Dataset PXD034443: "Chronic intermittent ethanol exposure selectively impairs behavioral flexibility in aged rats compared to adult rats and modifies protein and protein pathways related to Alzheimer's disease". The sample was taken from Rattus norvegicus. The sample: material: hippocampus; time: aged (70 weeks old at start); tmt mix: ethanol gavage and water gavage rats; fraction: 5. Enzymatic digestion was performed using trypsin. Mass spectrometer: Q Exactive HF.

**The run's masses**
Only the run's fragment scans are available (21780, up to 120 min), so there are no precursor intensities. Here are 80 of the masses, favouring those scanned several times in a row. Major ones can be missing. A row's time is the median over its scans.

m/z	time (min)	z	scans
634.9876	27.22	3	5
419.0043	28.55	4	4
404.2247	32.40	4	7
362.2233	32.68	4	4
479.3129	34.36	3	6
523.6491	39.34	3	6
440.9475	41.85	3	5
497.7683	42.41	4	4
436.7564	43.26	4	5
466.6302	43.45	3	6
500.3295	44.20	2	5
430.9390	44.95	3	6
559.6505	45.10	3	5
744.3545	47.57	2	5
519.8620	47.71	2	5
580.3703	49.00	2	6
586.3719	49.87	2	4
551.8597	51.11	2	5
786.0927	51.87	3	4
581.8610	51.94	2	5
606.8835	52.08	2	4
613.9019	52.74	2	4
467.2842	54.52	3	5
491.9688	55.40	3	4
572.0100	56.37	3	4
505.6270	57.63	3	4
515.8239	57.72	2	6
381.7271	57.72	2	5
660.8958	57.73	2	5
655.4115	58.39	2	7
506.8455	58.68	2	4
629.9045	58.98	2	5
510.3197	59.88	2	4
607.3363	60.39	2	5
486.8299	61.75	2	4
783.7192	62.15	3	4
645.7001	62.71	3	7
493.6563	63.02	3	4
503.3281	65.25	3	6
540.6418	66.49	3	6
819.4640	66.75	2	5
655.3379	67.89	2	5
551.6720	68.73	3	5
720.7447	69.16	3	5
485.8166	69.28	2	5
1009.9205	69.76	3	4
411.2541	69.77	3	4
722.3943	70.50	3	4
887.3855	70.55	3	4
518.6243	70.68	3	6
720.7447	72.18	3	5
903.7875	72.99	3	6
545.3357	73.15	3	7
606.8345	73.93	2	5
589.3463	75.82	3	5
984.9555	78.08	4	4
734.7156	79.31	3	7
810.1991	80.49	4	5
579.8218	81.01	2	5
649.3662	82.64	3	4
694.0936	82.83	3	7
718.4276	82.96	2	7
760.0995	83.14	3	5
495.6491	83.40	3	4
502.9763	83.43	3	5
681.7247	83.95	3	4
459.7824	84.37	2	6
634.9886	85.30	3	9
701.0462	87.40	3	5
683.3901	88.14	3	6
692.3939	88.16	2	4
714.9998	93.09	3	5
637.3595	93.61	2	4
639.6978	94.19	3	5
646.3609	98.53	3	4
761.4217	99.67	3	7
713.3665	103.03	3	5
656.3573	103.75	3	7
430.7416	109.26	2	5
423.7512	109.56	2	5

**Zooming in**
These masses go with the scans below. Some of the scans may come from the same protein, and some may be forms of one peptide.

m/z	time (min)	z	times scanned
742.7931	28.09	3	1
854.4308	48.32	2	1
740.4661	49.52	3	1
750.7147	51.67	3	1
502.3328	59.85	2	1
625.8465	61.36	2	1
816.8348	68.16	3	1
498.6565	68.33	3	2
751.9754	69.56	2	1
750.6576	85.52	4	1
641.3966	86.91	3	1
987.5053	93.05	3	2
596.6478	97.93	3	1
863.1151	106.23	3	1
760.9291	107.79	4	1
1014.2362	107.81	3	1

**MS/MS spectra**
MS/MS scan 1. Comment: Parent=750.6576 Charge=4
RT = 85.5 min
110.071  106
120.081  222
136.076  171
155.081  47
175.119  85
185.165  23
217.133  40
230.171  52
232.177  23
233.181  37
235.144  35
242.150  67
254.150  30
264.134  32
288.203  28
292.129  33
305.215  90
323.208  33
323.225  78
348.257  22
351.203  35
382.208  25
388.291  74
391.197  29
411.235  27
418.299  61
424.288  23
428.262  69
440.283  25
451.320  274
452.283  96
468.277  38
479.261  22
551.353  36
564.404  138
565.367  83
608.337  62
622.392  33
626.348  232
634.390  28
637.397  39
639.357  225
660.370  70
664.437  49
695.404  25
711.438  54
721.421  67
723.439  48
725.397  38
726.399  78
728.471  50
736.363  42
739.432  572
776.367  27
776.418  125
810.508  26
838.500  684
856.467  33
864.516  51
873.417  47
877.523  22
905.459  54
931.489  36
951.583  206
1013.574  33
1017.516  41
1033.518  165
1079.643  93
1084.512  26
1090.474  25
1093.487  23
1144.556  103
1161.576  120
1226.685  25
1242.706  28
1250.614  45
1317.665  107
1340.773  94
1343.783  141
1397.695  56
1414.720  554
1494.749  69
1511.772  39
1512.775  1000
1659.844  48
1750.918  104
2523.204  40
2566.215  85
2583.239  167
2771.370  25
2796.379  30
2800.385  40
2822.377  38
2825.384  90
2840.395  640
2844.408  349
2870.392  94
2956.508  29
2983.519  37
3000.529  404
Match: [TMTpro]-YGTIVIQYVFPPGVQGAEHPNPGVR (99%)
Interpreted peaks: b5 (838.500), b4 (739.432), y14 (1414.720), b3 (626.348), y6 (639.357), imm F (120.081), b6 (951.583), imm Y (136.076), y10 (1033.518), y7 (776.418), y11 (1161.576), y13 (1317.665), imm H (110.071), y11-NH3 (1144.556), b7 (1079.643), whole tag (305.215), y1 (175.119), y4 (428.262), y15-NH3 (1494.749), b4-H2O (721.421), int. IQ (242.150), b3-H2O (608.337), y14-NH3 (1397.695), y8 (905.459), a4 (711.438), int. PG (155.081), y15 (1511.772), b1 (468.277), int. PPGV (351.203), int. QY (292.129), int. QY-CO (264.134), int. PGV (254.150), int. QYV (391.197), b8 (1242.706), y4-NH3 (411.235), a5 (810.508), a1 (440.283), int. PGVQ (382.208), int. PPGVQ (479.261)

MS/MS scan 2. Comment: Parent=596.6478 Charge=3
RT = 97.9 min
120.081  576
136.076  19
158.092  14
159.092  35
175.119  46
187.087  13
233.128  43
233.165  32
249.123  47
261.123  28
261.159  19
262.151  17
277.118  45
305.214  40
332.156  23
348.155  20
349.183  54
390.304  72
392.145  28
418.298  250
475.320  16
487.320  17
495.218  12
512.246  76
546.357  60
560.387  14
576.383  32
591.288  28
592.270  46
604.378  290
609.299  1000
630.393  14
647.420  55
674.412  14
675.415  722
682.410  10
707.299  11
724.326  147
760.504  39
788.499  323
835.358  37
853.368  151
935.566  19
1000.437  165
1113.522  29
Match: [TMTpro]-IWALFEDPYSSR (99%)
Interpreted peaks: y5 (609.299), b3 (675.415), imm F (120.081), b4 (788.499), b2 (604.378), b1 (418.298), y8 (1000.437), y7 (853.368), y6 (724.326), y4 (512.246), a1 (390.304), a3 (647.420), y3 (349.183), int. FE-CO (249.123), y1 (175.119), y5-NH3 (592.270), int. FE (277.118), int. PY-CO (233.128), whole tag (305.214), a4 (760.504), y7-H2O (835.358), imm W (159.092), a2 (576.383), int. LF-CO (233.165), y9 (1113.522), int. FED (392.145), int. PY (261.123), y5-H2O (591.288), y3-NH3 (332.156), int. PYS (348.155), int. LF (261.159), imm Y (136.076), b5 (935.566), y2 (262.151), y1-NH3 (158.092), y4-NH3 (495.218), y6-NH3 (707.299)

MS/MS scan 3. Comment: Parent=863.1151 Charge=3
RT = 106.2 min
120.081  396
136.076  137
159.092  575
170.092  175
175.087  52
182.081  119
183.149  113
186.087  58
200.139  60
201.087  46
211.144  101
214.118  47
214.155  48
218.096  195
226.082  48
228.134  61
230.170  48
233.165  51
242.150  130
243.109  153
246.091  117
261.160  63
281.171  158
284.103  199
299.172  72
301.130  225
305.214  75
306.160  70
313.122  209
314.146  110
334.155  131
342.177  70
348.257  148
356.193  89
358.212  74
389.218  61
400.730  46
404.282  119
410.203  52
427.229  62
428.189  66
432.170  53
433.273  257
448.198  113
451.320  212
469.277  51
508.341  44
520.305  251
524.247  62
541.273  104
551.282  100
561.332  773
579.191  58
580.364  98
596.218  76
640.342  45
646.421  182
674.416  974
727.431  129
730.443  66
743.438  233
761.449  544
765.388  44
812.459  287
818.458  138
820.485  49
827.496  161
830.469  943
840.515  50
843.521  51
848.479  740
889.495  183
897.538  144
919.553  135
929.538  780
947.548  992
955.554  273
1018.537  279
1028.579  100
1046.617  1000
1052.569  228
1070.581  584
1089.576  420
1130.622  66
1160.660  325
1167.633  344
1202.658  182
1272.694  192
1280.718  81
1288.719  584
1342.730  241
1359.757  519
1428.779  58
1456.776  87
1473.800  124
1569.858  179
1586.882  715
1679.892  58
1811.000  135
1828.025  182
Match: [TMTpro]-QQISSVVNQANLQLFWNMY (99%)
Interpreted peaks: b7 (1046.617), b6 (947.548), b3 (674.416), b5-H2O (830.469), b6-H2O (929.538), b2 (561.332), b5 (848.479), b12 (1586.882), b9 (1288.719), imm W (159.092), b4 (761.449), b10 (1359.757), imm F (120.081), b8 (1160.660), b1 (433.273), b10-NH3 (1342.730), b4-H2O (743.438), int. WN (301.130), y2 (313.122), int. NM-CO (218.096), b14 (1828.025), a3 (646.421), b12-NH3 (1569.858), int. NQ (243.109), imm Y (136.076), a6 (919.553), b14-NH3 (1811.000), int. FW (334.155), int. QI (242.150), b11 (1473.800), y1 (182.081), int. NM (246.091), int. FWN (448.198), int. NQA (314.146), int. NLQ (356.193), b11-NH3 (1456.776), y4-NH3 (596.218), whole tag (305.214), int. ANL (299.172), int. FW-CO (306.160), int. VNQ (342.177), int. NQAN (428.189), int. LF (261.160), int. QANL (427.229), int. QLF (389.218), int. NL (228.134), int. NL-CO (200.139), int. AN (186.087), int. WNM (432.170), int. NLQL (469.277), int. LF-CO (233.165), a5 (820.485), int. QI-CO (214.155), int. VN (214.118)

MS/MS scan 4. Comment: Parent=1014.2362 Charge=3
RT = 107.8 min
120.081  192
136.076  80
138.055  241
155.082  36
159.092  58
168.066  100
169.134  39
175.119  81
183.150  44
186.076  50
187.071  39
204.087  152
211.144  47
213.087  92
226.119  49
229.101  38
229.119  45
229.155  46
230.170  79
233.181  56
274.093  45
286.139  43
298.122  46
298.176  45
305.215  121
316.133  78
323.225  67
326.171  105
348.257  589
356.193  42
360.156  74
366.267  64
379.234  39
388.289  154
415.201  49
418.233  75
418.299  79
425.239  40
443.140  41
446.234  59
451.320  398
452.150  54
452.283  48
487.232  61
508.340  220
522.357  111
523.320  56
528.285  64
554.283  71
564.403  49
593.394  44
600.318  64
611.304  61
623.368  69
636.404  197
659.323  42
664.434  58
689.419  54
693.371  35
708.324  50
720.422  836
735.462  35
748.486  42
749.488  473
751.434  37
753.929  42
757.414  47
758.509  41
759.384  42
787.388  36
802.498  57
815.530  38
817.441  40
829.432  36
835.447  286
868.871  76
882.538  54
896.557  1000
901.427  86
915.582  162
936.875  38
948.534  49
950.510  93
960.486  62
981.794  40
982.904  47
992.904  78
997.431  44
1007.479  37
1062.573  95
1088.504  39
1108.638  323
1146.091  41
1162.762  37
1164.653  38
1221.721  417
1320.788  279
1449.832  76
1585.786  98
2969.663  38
Match: [TMTpro]-FALIFPDLVEGLVLM[Oxidation]NIDPN[Deamidated]GK[TMTpro] (99%)
Interpreted peaks: b5 (896.557), y4 (720.422), b4 (749.488), b8 (1221.721), y1 (451.320), b7 (1108.638), y5 (835.447), b9 (1320.788), y2 (508.340), b3 (636.404), imm F (120.081), whole tag (305.215), int. PDL (326.171), y7 (1062.573), int. PD (213.087), precursor-CH4SO+++ (992.904), b10 (1449.832), int. FPD (360.156), int. PDLVE (554.283), y3 (623.368), int. PDLVEG (611.304), b2 (523.320), y6 (948.534), b1 (452.283), int. DL (229.119), int. VEG (286.139), int. PDLV (425.239), y5-H2O (817.441), int. EG (187.071)

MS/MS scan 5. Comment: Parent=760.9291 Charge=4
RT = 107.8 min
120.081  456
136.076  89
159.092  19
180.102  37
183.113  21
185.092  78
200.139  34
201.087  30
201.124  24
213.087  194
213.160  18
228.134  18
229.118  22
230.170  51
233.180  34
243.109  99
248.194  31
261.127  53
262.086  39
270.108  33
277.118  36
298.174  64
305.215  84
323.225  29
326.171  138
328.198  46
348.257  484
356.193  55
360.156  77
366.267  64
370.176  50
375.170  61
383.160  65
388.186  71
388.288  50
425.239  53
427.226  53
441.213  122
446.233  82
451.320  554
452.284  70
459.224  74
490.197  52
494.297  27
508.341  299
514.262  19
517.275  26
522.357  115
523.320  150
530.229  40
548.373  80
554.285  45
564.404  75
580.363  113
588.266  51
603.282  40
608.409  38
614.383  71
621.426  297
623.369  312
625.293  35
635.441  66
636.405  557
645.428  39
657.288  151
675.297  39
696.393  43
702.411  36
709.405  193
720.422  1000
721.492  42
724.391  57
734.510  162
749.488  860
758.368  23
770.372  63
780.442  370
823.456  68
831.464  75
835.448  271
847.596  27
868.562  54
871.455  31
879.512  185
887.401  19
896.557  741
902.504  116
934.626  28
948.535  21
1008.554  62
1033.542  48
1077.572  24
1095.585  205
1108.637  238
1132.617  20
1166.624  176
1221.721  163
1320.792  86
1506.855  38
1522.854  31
The same neutral mass as scan 4, at another charge and at about the same time. Shared peaks include that scan's b8, b9, y1, y2, y3, y4, y5 and y6.
Match: [TMTpro]-FALIFPDLVEGLVLM[Oxidation]NIDPN[Deamidated]GK[TMTpro] (99%)
Interpreted peaks: y4 (720.422), b4 (749.488), b5 (896.557), b3 (636.405), y1 (451.320), imm F (120.081), y3 (623.369), y2 (508.341), y5 (835.448), b7 (1108.637), int. PD (213.087), b8 (1221.721), b2 (523.320), int. PDL (326.171), b9 (1320.792), whole tag (305.215), int. PD-CO (185.092), int. FPD (360.156), b1 (452.284), int. LM[Oxidation]N (375.170), a5 (868.562), int. PDLV (425.239), int. LM[Oxidation] (261.127), int. M[Oxidation]NID (490.197), int. PDLVE (554.285), a4 (721.492), int. M[Oxidation]N (262.086), a3 (608.409), b11 (1506.855), y4-H2O (702.411), int. NI-CO (200.139), int. PN[Deamidated]G (270.108), int. DL-CO (201.124), int. DL (229.118), y6 (948.535), int. NI (228.134), int. LV (213.160)

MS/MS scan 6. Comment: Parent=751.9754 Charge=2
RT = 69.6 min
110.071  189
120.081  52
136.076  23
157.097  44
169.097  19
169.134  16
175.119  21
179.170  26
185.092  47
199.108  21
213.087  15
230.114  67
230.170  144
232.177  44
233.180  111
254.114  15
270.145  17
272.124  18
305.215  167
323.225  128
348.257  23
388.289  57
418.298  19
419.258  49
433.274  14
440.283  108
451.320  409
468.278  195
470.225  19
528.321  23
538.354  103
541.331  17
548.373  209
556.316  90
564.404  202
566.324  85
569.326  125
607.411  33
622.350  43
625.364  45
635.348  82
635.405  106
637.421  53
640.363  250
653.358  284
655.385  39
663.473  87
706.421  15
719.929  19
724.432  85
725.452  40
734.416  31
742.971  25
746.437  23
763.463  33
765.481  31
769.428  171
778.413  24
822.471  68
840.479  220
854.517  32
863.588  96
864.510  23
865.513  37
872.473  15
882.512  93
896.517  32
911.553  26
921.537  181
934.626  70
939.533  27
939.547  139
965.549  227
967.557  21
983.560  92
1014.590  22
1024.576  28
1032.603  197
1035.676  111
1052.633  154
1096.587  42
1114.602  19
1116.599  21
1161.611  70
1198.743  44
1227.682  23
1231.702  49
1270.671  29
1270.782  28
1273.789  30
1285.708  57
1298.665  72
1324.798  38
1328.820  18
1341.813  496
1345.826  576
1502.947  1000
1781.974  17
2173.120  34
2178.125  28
Match: [TMTpro]-YTAISVIK[TMTpro] (99%)
Interpreted peaks: precursor (1502.947), y1 (451.320), b3 (640.363), b5 (840.479), y2 (564.404), b1 (468.278), b6-H2O (921.537), whole tag (305.215), b7 (1052.633), b6 (939.547), b2 (569.326), y7 (1035.676), a1 (440.283), y5 (863.588), y3 (663.473), y6 (934.626), b5-H2O (822.471), b3-H2O (622.350), a6 (911.553), precursor-H2O++ (742.971), imm Y (136.076), a2 (541.331)
Probable second peptide in the scan: [TMTpro]-GGHVNLTMLGAMQVSK[TMTpro] (3+, m/z 751.09): b2 (419.258), y2 (538.354), b3 (556.316), y3 (637.421), b4 (655.385), y4 (765.481), b5 (769.428), b6 (882.512), y5 (896.517), y6 (967.557), b7 (983.560), y7 (1024.576), b8 (1114.602), b9 (1227.682)

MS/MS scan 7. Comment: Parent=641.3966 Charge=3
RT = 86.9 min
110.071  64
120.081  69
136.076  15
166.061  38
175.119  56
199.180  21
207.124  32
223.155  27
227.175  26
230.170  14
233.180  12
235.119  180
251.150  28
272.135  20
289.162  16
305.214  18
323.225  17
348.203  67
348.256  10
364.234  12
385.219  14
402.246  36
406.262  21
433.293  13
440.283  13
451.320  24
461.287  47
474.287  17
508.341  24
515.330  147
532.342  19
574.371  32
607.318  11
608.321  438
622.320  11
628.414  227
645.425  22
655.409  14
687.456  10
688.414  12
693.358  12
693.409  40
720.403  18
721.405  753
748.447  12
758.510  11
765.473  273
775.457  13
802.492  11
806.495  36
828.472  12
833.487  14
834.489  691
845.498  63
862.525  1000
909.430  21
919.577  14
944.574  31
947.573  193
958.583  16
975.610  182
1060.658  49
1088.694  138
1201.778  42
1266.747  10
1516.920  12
Match: [TMTpro]-TSDIIILPHIILNR (99%)
Interpreted peaks: y7 (862.525), b4 (721.405), b5 (834.489), b3 (608.321), y6 (765.473), y5 (628.414), b6 (947.573), y8 (975.610), int. PH (235.119), y4 (515.330), y9 (1088.694), int. LPH (348.203), imm H (110.071), y7-NH3 (845.498), y1 (175.119), b7 (1060.658), int. ILPH (461.287), y10 (1201.778), a4 (693.409), y3 (402.246), a5 (806.495), int. PHIIL (574.371), int. PH-CO (207.124), int. HI (251.150), int. HI-CO (223.155), int. II (227.175), int. II-CO (199.180), b1 (406.262), y2-NH3 (272.135), whole tag (305.214), y8-NH3 (958.583), y2 (289.162), a6 (919.577), y3-NH3 (385.219), y6-NH3 (748.447), y13 (1516.920), int. PHIILN (688.414), int. HII (364.234)
Probable second peptide in the scan: [TMTpro]-VQLLADPTGAFGK[TMTpro] (3+, m/z 642.38): y1 (451.320), y2 (508.341), b2 (532.342), b3 (645.425), y3 (655.409), b4 (758.510), b6 (944.574)

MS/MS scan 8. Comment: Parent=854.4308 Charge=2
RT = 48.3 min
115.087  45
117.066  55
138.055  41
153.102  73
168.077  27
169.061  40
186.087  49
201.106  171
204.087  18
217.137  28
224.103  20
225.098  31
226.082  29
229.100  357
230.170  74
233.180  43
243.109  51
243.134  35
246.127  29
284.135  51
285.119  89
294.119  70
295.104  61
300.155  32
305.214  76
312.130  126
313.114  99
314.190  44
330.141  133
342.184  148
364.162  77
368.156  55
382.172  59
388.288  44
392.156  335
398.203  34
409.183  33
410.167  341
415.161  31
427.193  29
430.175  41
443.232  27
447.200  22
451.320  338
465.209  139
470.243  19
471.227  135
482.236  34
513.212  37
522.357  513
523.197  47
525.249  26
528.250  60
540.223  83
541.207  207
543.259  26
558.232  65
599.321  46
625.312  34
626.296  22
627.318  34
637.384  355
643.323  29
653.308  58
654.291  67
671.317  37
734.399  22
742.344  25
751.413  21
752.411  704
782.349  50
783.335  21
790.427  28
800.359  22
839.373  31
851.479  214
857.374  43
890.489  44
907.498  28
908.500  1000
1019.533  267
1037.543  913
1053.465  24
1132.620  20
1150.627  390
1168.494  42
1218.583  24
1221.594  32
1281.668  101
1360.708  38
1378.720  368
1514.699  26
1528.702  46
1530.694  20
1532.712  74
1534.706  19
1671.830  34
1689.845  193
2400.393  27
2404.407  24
Match: QGGSPMIEGVDDAK[TMTpro] (99%)
Interpreted peaks: y6 (908.500), y7 (1037.543), y4 (752.411), y2 (522.357), y8 (1150.627), y10 (1378.720), int. PM (229.100), y3 (637.384), b5-NH3 (410.167), y1 (451.320), y7-H2O (1019.533), y5 (851.479), b6-NH3 (541.207), int. PM-CO (201.106), int. PMI (342.184), int. PMIE (471.227), b4 (330.141), b4-H2O (312.130), y9 (1281.668), b4-NH3 (313.114), b6-H2O (540.223), whole tag (305.214), b7-NH3 (654.291), b6 (558.232), int. PMIEG (528.250), b7-H2O (653.308), b3 (243.109), b8-H2O (782.349), b2 (186.087), y6-H2O (890.489), b9 (857.374), b12-H2O (1168.494), b2-NH3 (169.061), y10-H2O (1360.708), b7 (671.317), int. IE (243.134), int. PMIEGV (627.318), b5-H2O (409.183), int. IEG (300.155), b3-H2O (225.098), b9-H2O (839.373), a7 (643.323), b5 (427.193), b3-NH3 (226.082), b2-H2O (168.077), b11-H2O (1053.465), b8 (800.359), y4-H2O (734.399), b8-NH3 (783.335), y8-H2O (1132.620)

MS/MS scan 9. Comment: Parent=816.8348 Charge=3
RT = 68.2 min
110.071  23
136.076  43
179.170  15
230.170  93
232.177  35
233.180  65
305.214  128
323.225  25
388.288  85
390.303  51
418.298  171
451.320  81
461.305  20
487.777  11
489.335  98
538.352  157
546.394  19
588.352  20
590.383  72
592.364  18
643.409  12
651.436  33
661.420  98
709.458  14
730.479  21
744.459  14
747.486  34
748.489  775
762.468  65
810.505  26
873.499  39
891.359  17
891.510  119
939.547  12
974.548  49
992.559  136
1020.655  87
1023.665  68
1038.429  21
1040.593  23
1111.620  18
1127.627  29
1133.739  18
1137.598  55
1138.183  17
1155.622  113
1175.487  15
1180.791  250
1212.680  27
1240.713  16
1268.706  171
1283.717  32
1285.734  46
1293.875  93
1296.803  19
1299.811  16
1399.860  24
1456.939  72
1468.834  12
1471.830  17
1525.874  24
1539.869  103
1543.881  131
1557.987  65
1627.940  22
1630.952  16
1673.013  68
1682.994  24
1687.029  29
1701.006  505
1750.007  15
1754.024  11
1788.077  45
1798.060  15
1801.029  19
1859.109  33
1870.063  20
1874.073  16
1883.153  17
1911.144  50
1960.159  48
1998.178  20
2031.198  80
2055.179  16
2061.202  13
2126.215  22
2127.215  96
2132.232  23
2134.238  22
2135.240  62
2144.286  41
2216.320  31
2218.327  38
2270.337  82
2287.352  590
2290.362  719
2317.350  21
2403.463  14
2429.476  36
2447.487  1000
Match: [TMTpro]-LATATETYIK[TMTpro]PISK[TMTpro] (99%)
Interpreted peaks: y4 (748.489), b10 (1701.006), y5 (1180.791), b1 (418.298), b9 (1268.706), y2 (538.352), b7 (992.559), whole tag (305.214), b6 (891.510), b8 (1155.622), b2 (489.335), b4 (661.420), y6 (1293.875), y1 (451.320), y13 (2031.198), b3 (590.383), y7 (1456.939), a10 (1673.013), y8 (1557.987), b5 (762.468), a1 (390.303), b12 (1911.144), b7-H2O (974.548), y12 (1960.159), y10 (1788.077), imm Y (136.076), b6-H2O (873.499), y11 (1859.109), y3 (651.436), a8 (1127.627), y9 (1687.029), int. TYIK[TMTpro] (810.505), b10-H2O (1682.994), y4-H2O (730.479), b13 (1998.178), int. IK[TMTpro] (546.394), a12 (1883.153), a9 (1240.713), b11 (1798.060), b5-H2O (744.459), int. YIK[TMTpro] (709.458), b4-H2O (643.409)

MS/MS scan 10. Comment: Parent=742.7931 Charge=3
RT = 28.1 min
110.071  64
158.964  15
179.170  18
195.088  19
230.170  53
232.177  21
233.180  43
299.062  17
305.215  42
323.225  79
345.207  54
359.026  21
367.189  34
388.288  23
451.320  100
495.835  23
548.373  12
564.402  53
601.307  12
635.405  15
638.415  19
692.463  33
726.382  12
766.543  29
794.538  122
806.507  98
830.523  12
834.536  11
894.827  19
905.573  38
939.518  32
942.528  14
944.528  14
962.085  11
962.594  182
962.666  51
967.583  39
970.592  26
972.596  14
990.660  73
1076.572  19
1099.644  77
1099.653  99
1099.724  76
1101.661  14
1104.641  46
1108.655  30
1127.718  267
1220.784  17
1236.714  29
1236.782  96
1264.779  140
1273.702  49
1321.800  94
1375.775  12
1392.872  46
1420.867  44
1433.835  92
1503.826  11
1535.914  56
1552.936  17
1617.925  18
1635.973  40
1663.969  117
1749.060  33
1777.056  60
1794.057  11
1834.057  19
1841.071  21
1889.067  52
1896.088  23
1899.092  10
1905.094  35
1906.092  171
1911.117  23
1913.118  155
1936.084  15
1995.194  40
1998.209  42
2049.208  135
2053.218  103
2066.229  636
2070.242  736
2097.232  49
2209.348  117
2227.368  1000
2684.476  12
Match: [TMTpro]-GK[TMTpro]PVHHGVNQLK[TMTpro] (99%)
Interpreted peaks: b5 (1127.718), y6 (962.594), b6 (1264.779), b2 (794.538), y1 (451.320), y7 (1099.653), y4 (806.507), a6 (1236.782), b7 (1321.800), a5 (1099.724), b4 (990.660), imm H (110.071), y2 (564.402), a4 (962.666), a8 (1392.872), b8 (1420.867), whole tag (305.215), y5 (905.573), y3 (692.463), y8 (1236.714), a2 (766.543), b4++ (495.835)

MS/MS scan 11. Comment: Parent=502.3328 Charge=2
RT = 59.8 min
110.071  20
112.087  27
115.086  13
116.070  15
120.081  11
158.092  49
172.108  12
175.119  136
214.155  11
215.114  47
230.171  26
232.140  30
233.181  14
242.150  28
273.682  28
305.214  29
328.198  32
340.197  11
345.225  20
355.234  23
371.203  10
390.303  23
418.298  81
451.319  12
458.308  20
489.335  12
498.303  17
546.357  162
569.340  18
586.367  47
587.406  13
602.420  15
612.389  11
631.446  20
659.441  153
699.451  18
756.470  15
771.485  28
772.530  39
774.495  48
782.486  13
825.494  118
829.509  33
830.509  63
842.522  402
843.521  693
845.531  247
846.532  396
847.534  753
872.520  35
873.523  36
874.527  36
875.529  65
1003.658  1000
Match: [TMTpro]-LAGLLGR (50%); or [TMTpro]-LAGLIGR (50%)
Interpreted peaks under the best match: precursor (1003.658), b3 (546.357), b4 (659.441), y1 (175.119), b1 (418.298), y1-NH3 (158.092), y6 (586.367), y2-NH3 (215.114), b5 (772.530), y3-NH3 (328.198), y2 (232.140), whole tag (305.214), imm R-NH3 (112.087), a1 (390.303), y4 (458.308), y3 (345.225), a4 (631.446), y6-NH3 (569.340), y5-NH3 (498.303), b2 (489.335)

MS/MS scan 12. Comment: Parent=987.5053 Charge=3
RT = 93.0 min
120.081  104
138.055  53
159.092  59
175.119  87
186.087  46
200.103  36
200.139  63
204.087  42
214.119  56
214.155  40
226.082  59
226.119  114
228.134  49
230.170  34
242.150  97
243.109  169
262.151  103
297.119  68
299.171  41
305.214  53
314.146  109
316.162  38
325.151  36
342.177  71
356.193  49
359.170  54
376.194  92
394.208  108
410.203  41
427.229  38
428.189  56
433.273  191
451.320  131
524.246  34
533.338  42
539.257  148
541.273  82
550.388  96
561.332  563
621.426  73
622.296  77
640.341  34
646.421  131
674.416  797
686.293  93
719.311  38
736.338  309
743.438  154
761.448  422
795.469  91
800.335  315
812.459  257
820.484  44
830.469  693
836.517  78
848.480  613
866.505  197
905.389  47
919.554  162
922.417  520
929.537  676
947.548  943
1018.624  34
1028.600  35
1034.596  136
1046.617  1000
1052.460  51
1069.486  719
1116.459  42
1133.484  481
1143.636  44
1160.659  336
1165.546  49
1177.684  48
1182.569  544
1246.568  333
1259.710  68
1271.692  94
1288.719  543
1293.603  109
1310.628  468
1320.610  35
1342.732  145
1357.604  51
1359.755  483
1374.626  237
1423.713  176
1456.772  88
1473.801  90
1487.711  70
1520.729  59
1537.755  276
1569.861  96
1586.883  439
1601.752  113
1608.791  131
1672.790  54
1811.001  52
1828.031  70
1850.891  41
Against scan 3, the neutral mass is about 373.17 Da heavier. Shared peaks include scan 3's b6, b7, b8, b9, b10, b11, b12 and b14. Moved by the same mass: that scan's y2 to 686.293 (y5 here).
Match: [TMTpro]-QQISSVVNQANLQLFWNM[Oxidation]YNSR (99%)
Interpreted peaks: b7 (1046.617), b6 (947.548), b3 (674.416), y8-CH4SO (1069.486), b5-H2O (830.469), b6-H2O (929.537), b5 (848.480), b2 (561.332), y9-CH4SO (1182.569), b9 (1288.719), y7-CH4SO (922.417), b10 (1359.755), y8 (1133.484), y10-CH4SO (1310.628), b12 (1586.883), b4 (761.448), b8 (1160.659), y9 (1246.568), y6 (800.335), y6-CH4SO (736.338), y12-CH4SO (1537.755), y10 (1374.626), b1 (433.273), y11-CH4SO (1423.713), int. NQ (243.109), a6 (919.554), b4-H2O (743.438), y4 (539.257), b10-NH3 (1342.732), a3 (646.421), y13-CH4SO (1608.791), y12 (1601.752), int. NQA (314.146), imm F (120.081), y2 (262.151), int. QI (242.150), b12-NH3 (1569.861), b9-NH3 (1271.692), y5 (686.293), y3 (376.194), b11 (1473.801), b11-NH3 (1456.772), y1 (175.119), y5-CH4SO (622.296), int. VNQ (342.177), b14 (1828.031), y11 (1487.711), int. NL-CO (200.139), imm W (159.092), int. NQAN (428.189), int. VN (214.119), y13 (1672.790), y3-NH3 (359.170), whole tag (305.214), b14-NH3 (1811.001), y10-NH3 (1357.604), int. NL (228.134), int. NLQ (356.193), int. AN (186.087), b8-NH3 (1143.636), a5 (820.484), y8-NH3 (1116.459), a2 (533.338), int. ANL (299.171), y15-CH4SO (1850.891), int. QI-CO (214.155), int. QANL (427.229), int. QA (200.103), b7-H2O (1028.600), a7 (1018.624)

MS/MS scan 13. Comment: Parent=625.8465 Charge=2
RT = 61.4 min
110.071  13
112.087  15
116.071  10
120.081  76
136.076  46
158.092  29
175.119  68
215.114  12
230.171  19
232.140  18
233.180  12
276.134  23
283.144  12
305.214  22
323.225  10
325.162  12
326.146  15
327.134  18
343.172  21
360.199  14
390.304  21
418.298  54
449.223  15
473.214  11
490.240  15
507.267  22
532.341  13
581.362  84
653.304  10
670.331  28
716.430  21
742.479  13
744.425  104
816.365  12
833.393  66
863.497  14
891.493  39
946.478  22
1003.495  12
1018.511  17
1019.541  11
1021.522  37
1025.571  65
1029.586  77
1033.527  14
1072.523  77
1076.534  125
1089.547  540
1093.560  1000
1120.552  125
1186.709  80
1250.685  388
Match: [TMTpro]-LYYFQGR (99%)
Interpreted peaks: precursor (1250.685), b3 (744.425), b2 (581.362), imm F (120.081), y1 (175.119), y6 (833.393), b1 (418.298), imm Y (136.076), b4 (891.493), y1-NH3 (158.092), y5 (670.331), y4 (507.267), whole tag (305.214), a1 (390.304), y3-NH3 (343.172), a3 (716.430), y2 (232.140), imm R-NH3 (112.087), y4-NH3 (490.240), a4 (863.497), y3 (360.199), y2-NH3 (215.114), y6-NH3 (816.365), y5-NH3 (653.304)

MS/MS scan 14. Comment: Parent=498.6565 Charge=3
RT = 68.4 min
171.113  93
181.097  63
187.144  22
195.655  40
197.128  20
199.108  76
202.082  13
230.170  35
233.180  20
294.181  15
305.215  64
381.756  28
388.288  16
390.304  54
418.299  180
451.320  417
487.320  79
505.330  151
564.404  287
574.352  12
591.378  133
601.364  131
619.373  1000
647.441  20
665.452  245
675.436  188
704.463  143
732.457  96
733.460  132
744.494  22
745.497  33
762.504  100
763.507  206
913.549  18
Match: [TMTpro]-ISNIPTIK[TMTpro] (99%)
Interpreted peaks: b3 (619.373), y1 (451.320), y2 (564.404), y3 (665.452), b1 (418.299), b2 (505.330), a4 (704.463), a3 (591.378), b3-H2O (601.364), y4 (762.504), b4 (732.457), int. PT-CO (171.113), b2-H2O (487.320), int. PT (199.108), whole tag (305.215), int. PT-H2O (181.097), a1 (390.304), y4++ (381.756), y4-H2O (744.494), y3-H2O (647.441), int. SN (202.082)

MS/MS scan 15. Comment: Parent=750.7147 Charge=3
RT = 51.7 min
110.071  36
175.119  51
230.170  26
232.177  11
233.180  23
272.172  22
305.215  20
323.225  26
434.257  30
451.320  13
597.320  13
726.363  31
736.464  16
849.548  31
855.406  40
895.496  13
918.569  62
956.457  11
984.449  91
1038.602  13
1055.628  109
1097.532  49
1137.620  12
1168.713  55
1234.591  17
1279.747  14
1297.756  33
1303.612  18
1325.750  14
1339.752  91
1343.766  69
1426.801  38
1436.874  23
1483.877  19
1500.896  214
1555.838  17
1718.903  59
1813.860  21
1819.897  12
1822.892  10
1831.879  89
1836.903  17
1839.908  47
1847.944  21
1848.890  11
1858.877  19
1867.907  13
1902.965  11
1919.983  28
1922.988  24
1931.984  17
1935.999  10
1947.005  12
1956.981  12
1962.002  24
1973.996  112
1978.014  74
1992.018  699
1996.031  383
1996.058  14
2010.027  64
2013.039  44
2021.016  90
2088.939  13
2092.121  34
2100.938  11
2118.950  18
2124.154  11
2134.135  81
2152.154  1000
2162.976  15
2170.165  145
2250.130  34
Match: [TMTpro]-EYEEEIHS[Phospho]LK[TMTpro]ER (99%)
Interpreted peaks: y6-H3PO4 (1055.628), b5 (984.449), y5-H3PO4 (918.569), y11-H3PO4 (1718.903), y7-H3PO4 (1168.713), y1 (175.119), b6 (1097.532), b4 (855.406), y9-H3PO4 (1426.801), imm H (110.071), precursor (2250.130), y8-H3PO4 (1297.756), y4 (849.548), b3 (726.363), b1 (434.257), whole tag (305.215), b8-H3PO4 (1303.612), b7 (1234.591), y10-H3PO4 (1555.838), y3 (736.464), b2 (597.320), a5 (956.457)

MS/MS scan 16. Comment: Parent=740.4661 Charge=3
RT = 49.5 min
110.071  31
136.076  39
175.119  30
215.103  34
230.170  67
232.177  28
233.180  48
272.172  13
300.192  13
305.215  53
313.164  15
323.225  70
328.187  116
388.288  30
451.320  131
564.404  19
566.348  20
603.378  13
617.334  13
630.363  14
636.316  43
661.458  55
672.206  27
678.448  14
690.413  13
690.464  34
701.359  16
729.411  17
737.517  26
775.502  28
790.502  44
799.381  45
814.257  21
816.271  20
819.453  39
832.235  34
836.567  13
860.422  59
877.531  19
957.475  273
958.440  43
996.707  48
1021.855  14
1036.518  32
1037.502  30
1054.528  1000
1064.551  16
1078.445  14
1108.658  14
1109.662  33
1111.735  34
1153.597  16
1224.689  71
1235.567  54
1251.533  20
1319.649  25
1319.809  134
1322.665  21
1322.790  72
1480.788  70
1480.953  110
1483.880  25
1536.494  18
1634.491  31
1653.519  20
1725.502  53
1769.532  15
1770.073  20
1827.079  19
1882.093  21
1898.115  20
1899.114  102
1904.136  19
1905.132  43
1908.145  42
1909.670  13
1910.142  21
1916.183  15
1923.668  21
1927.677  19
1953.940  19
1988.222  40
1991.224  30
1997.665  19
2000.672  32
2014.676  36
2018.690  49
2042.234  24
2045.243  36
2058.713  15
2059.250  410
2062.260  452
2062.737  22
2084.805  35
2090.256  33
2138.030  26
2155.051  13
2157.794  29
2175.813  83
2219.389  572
Match: no peptide assigned

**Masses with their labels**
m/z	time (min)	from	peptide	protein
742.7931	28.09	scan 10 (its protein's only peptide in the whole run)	[TMTpro]-GK[TMTpro]PVHHGVNQLK[TMTpro]	Rpl15 (rests on one peptide)
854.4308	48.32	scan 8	QGGSPMIEGVDDAK[TMTpro]	Myo5a
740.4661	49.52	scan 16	unknown	-
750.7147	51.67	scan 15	[TMTpro]-EYEEEIHS[Phospho]LK[TMTpro]ER	Syngap1
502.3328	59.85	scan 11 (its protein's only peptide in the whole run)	[TMTpro]-LAGLLGR (I or L uncertain)	Fbrsl1 (rests on one peptide)
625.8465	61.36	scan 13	[TMTpro]-LYYFQGR	Gsta4
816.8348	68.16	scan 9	[TMTpro]-LATATETYIK[TMTpro]PISK[TMTpro]	Myo5a
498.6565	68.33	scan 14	[TMTpro]-ISNIPTIK[TMTpro]	Gsta4
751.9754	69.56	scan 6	[TMTpro]-YTAISVIK[TMTpro]	Dock11
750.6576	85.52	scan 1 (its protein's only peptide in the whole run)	[TMTpro]-YGTIVIQYVFPPGVQGAEHPNPGVR	Dtx3 (rests on one peptide)
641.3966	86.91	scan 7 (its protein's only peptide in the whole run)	[TMTpro]-TSDIIILPHIILNR	Cnnm2 (rests on one peptide)
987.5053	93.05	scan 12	[TMTpro]-QQISSVVNQANLQLFWNM[Oxidation]YNSR	Ndrg4
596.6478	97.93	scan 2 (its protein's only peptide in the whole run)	[TMTpro]-IWALFEDPYSSR	Kcnc1 (rests on one peptide)
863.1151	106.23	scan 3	[TMTpro]-QQISSVVNQANLQLFWNMY	Ndrg4
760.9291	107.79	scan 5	[TMTpro]-FALIFPDLVEGLVLM[Oxidation]NIDPN[Deamidated]GK[TMTpro]	Ndrg4
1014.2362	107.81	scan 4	[TMTpro]-FALIFPDLVEGLVLM[Oxidation]NIDPN[Deamidated]GK[TMTpro]	Ndrg4

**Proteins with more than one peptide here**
- Scans 3, 4, 5 and 12: 3 peptides of Protein NDRG4 (Ndrg4, Q9Z2L9). These scans cover residues 123-144 and 187-208 of its 352 residues.
- Scans 8 and 9: 2 peptides of Unconventional myosin-Va (Myo5a, Q9QYF3). These scans cover residues 290-303 and 380-393 of its 1828 residues.
- Scans 13 and 14: 2 peptides of Glutathione S-transferase alpha-4 (Gsta4, P14942). These scans cover residues 7-13 and 188-195 of its 222 residues.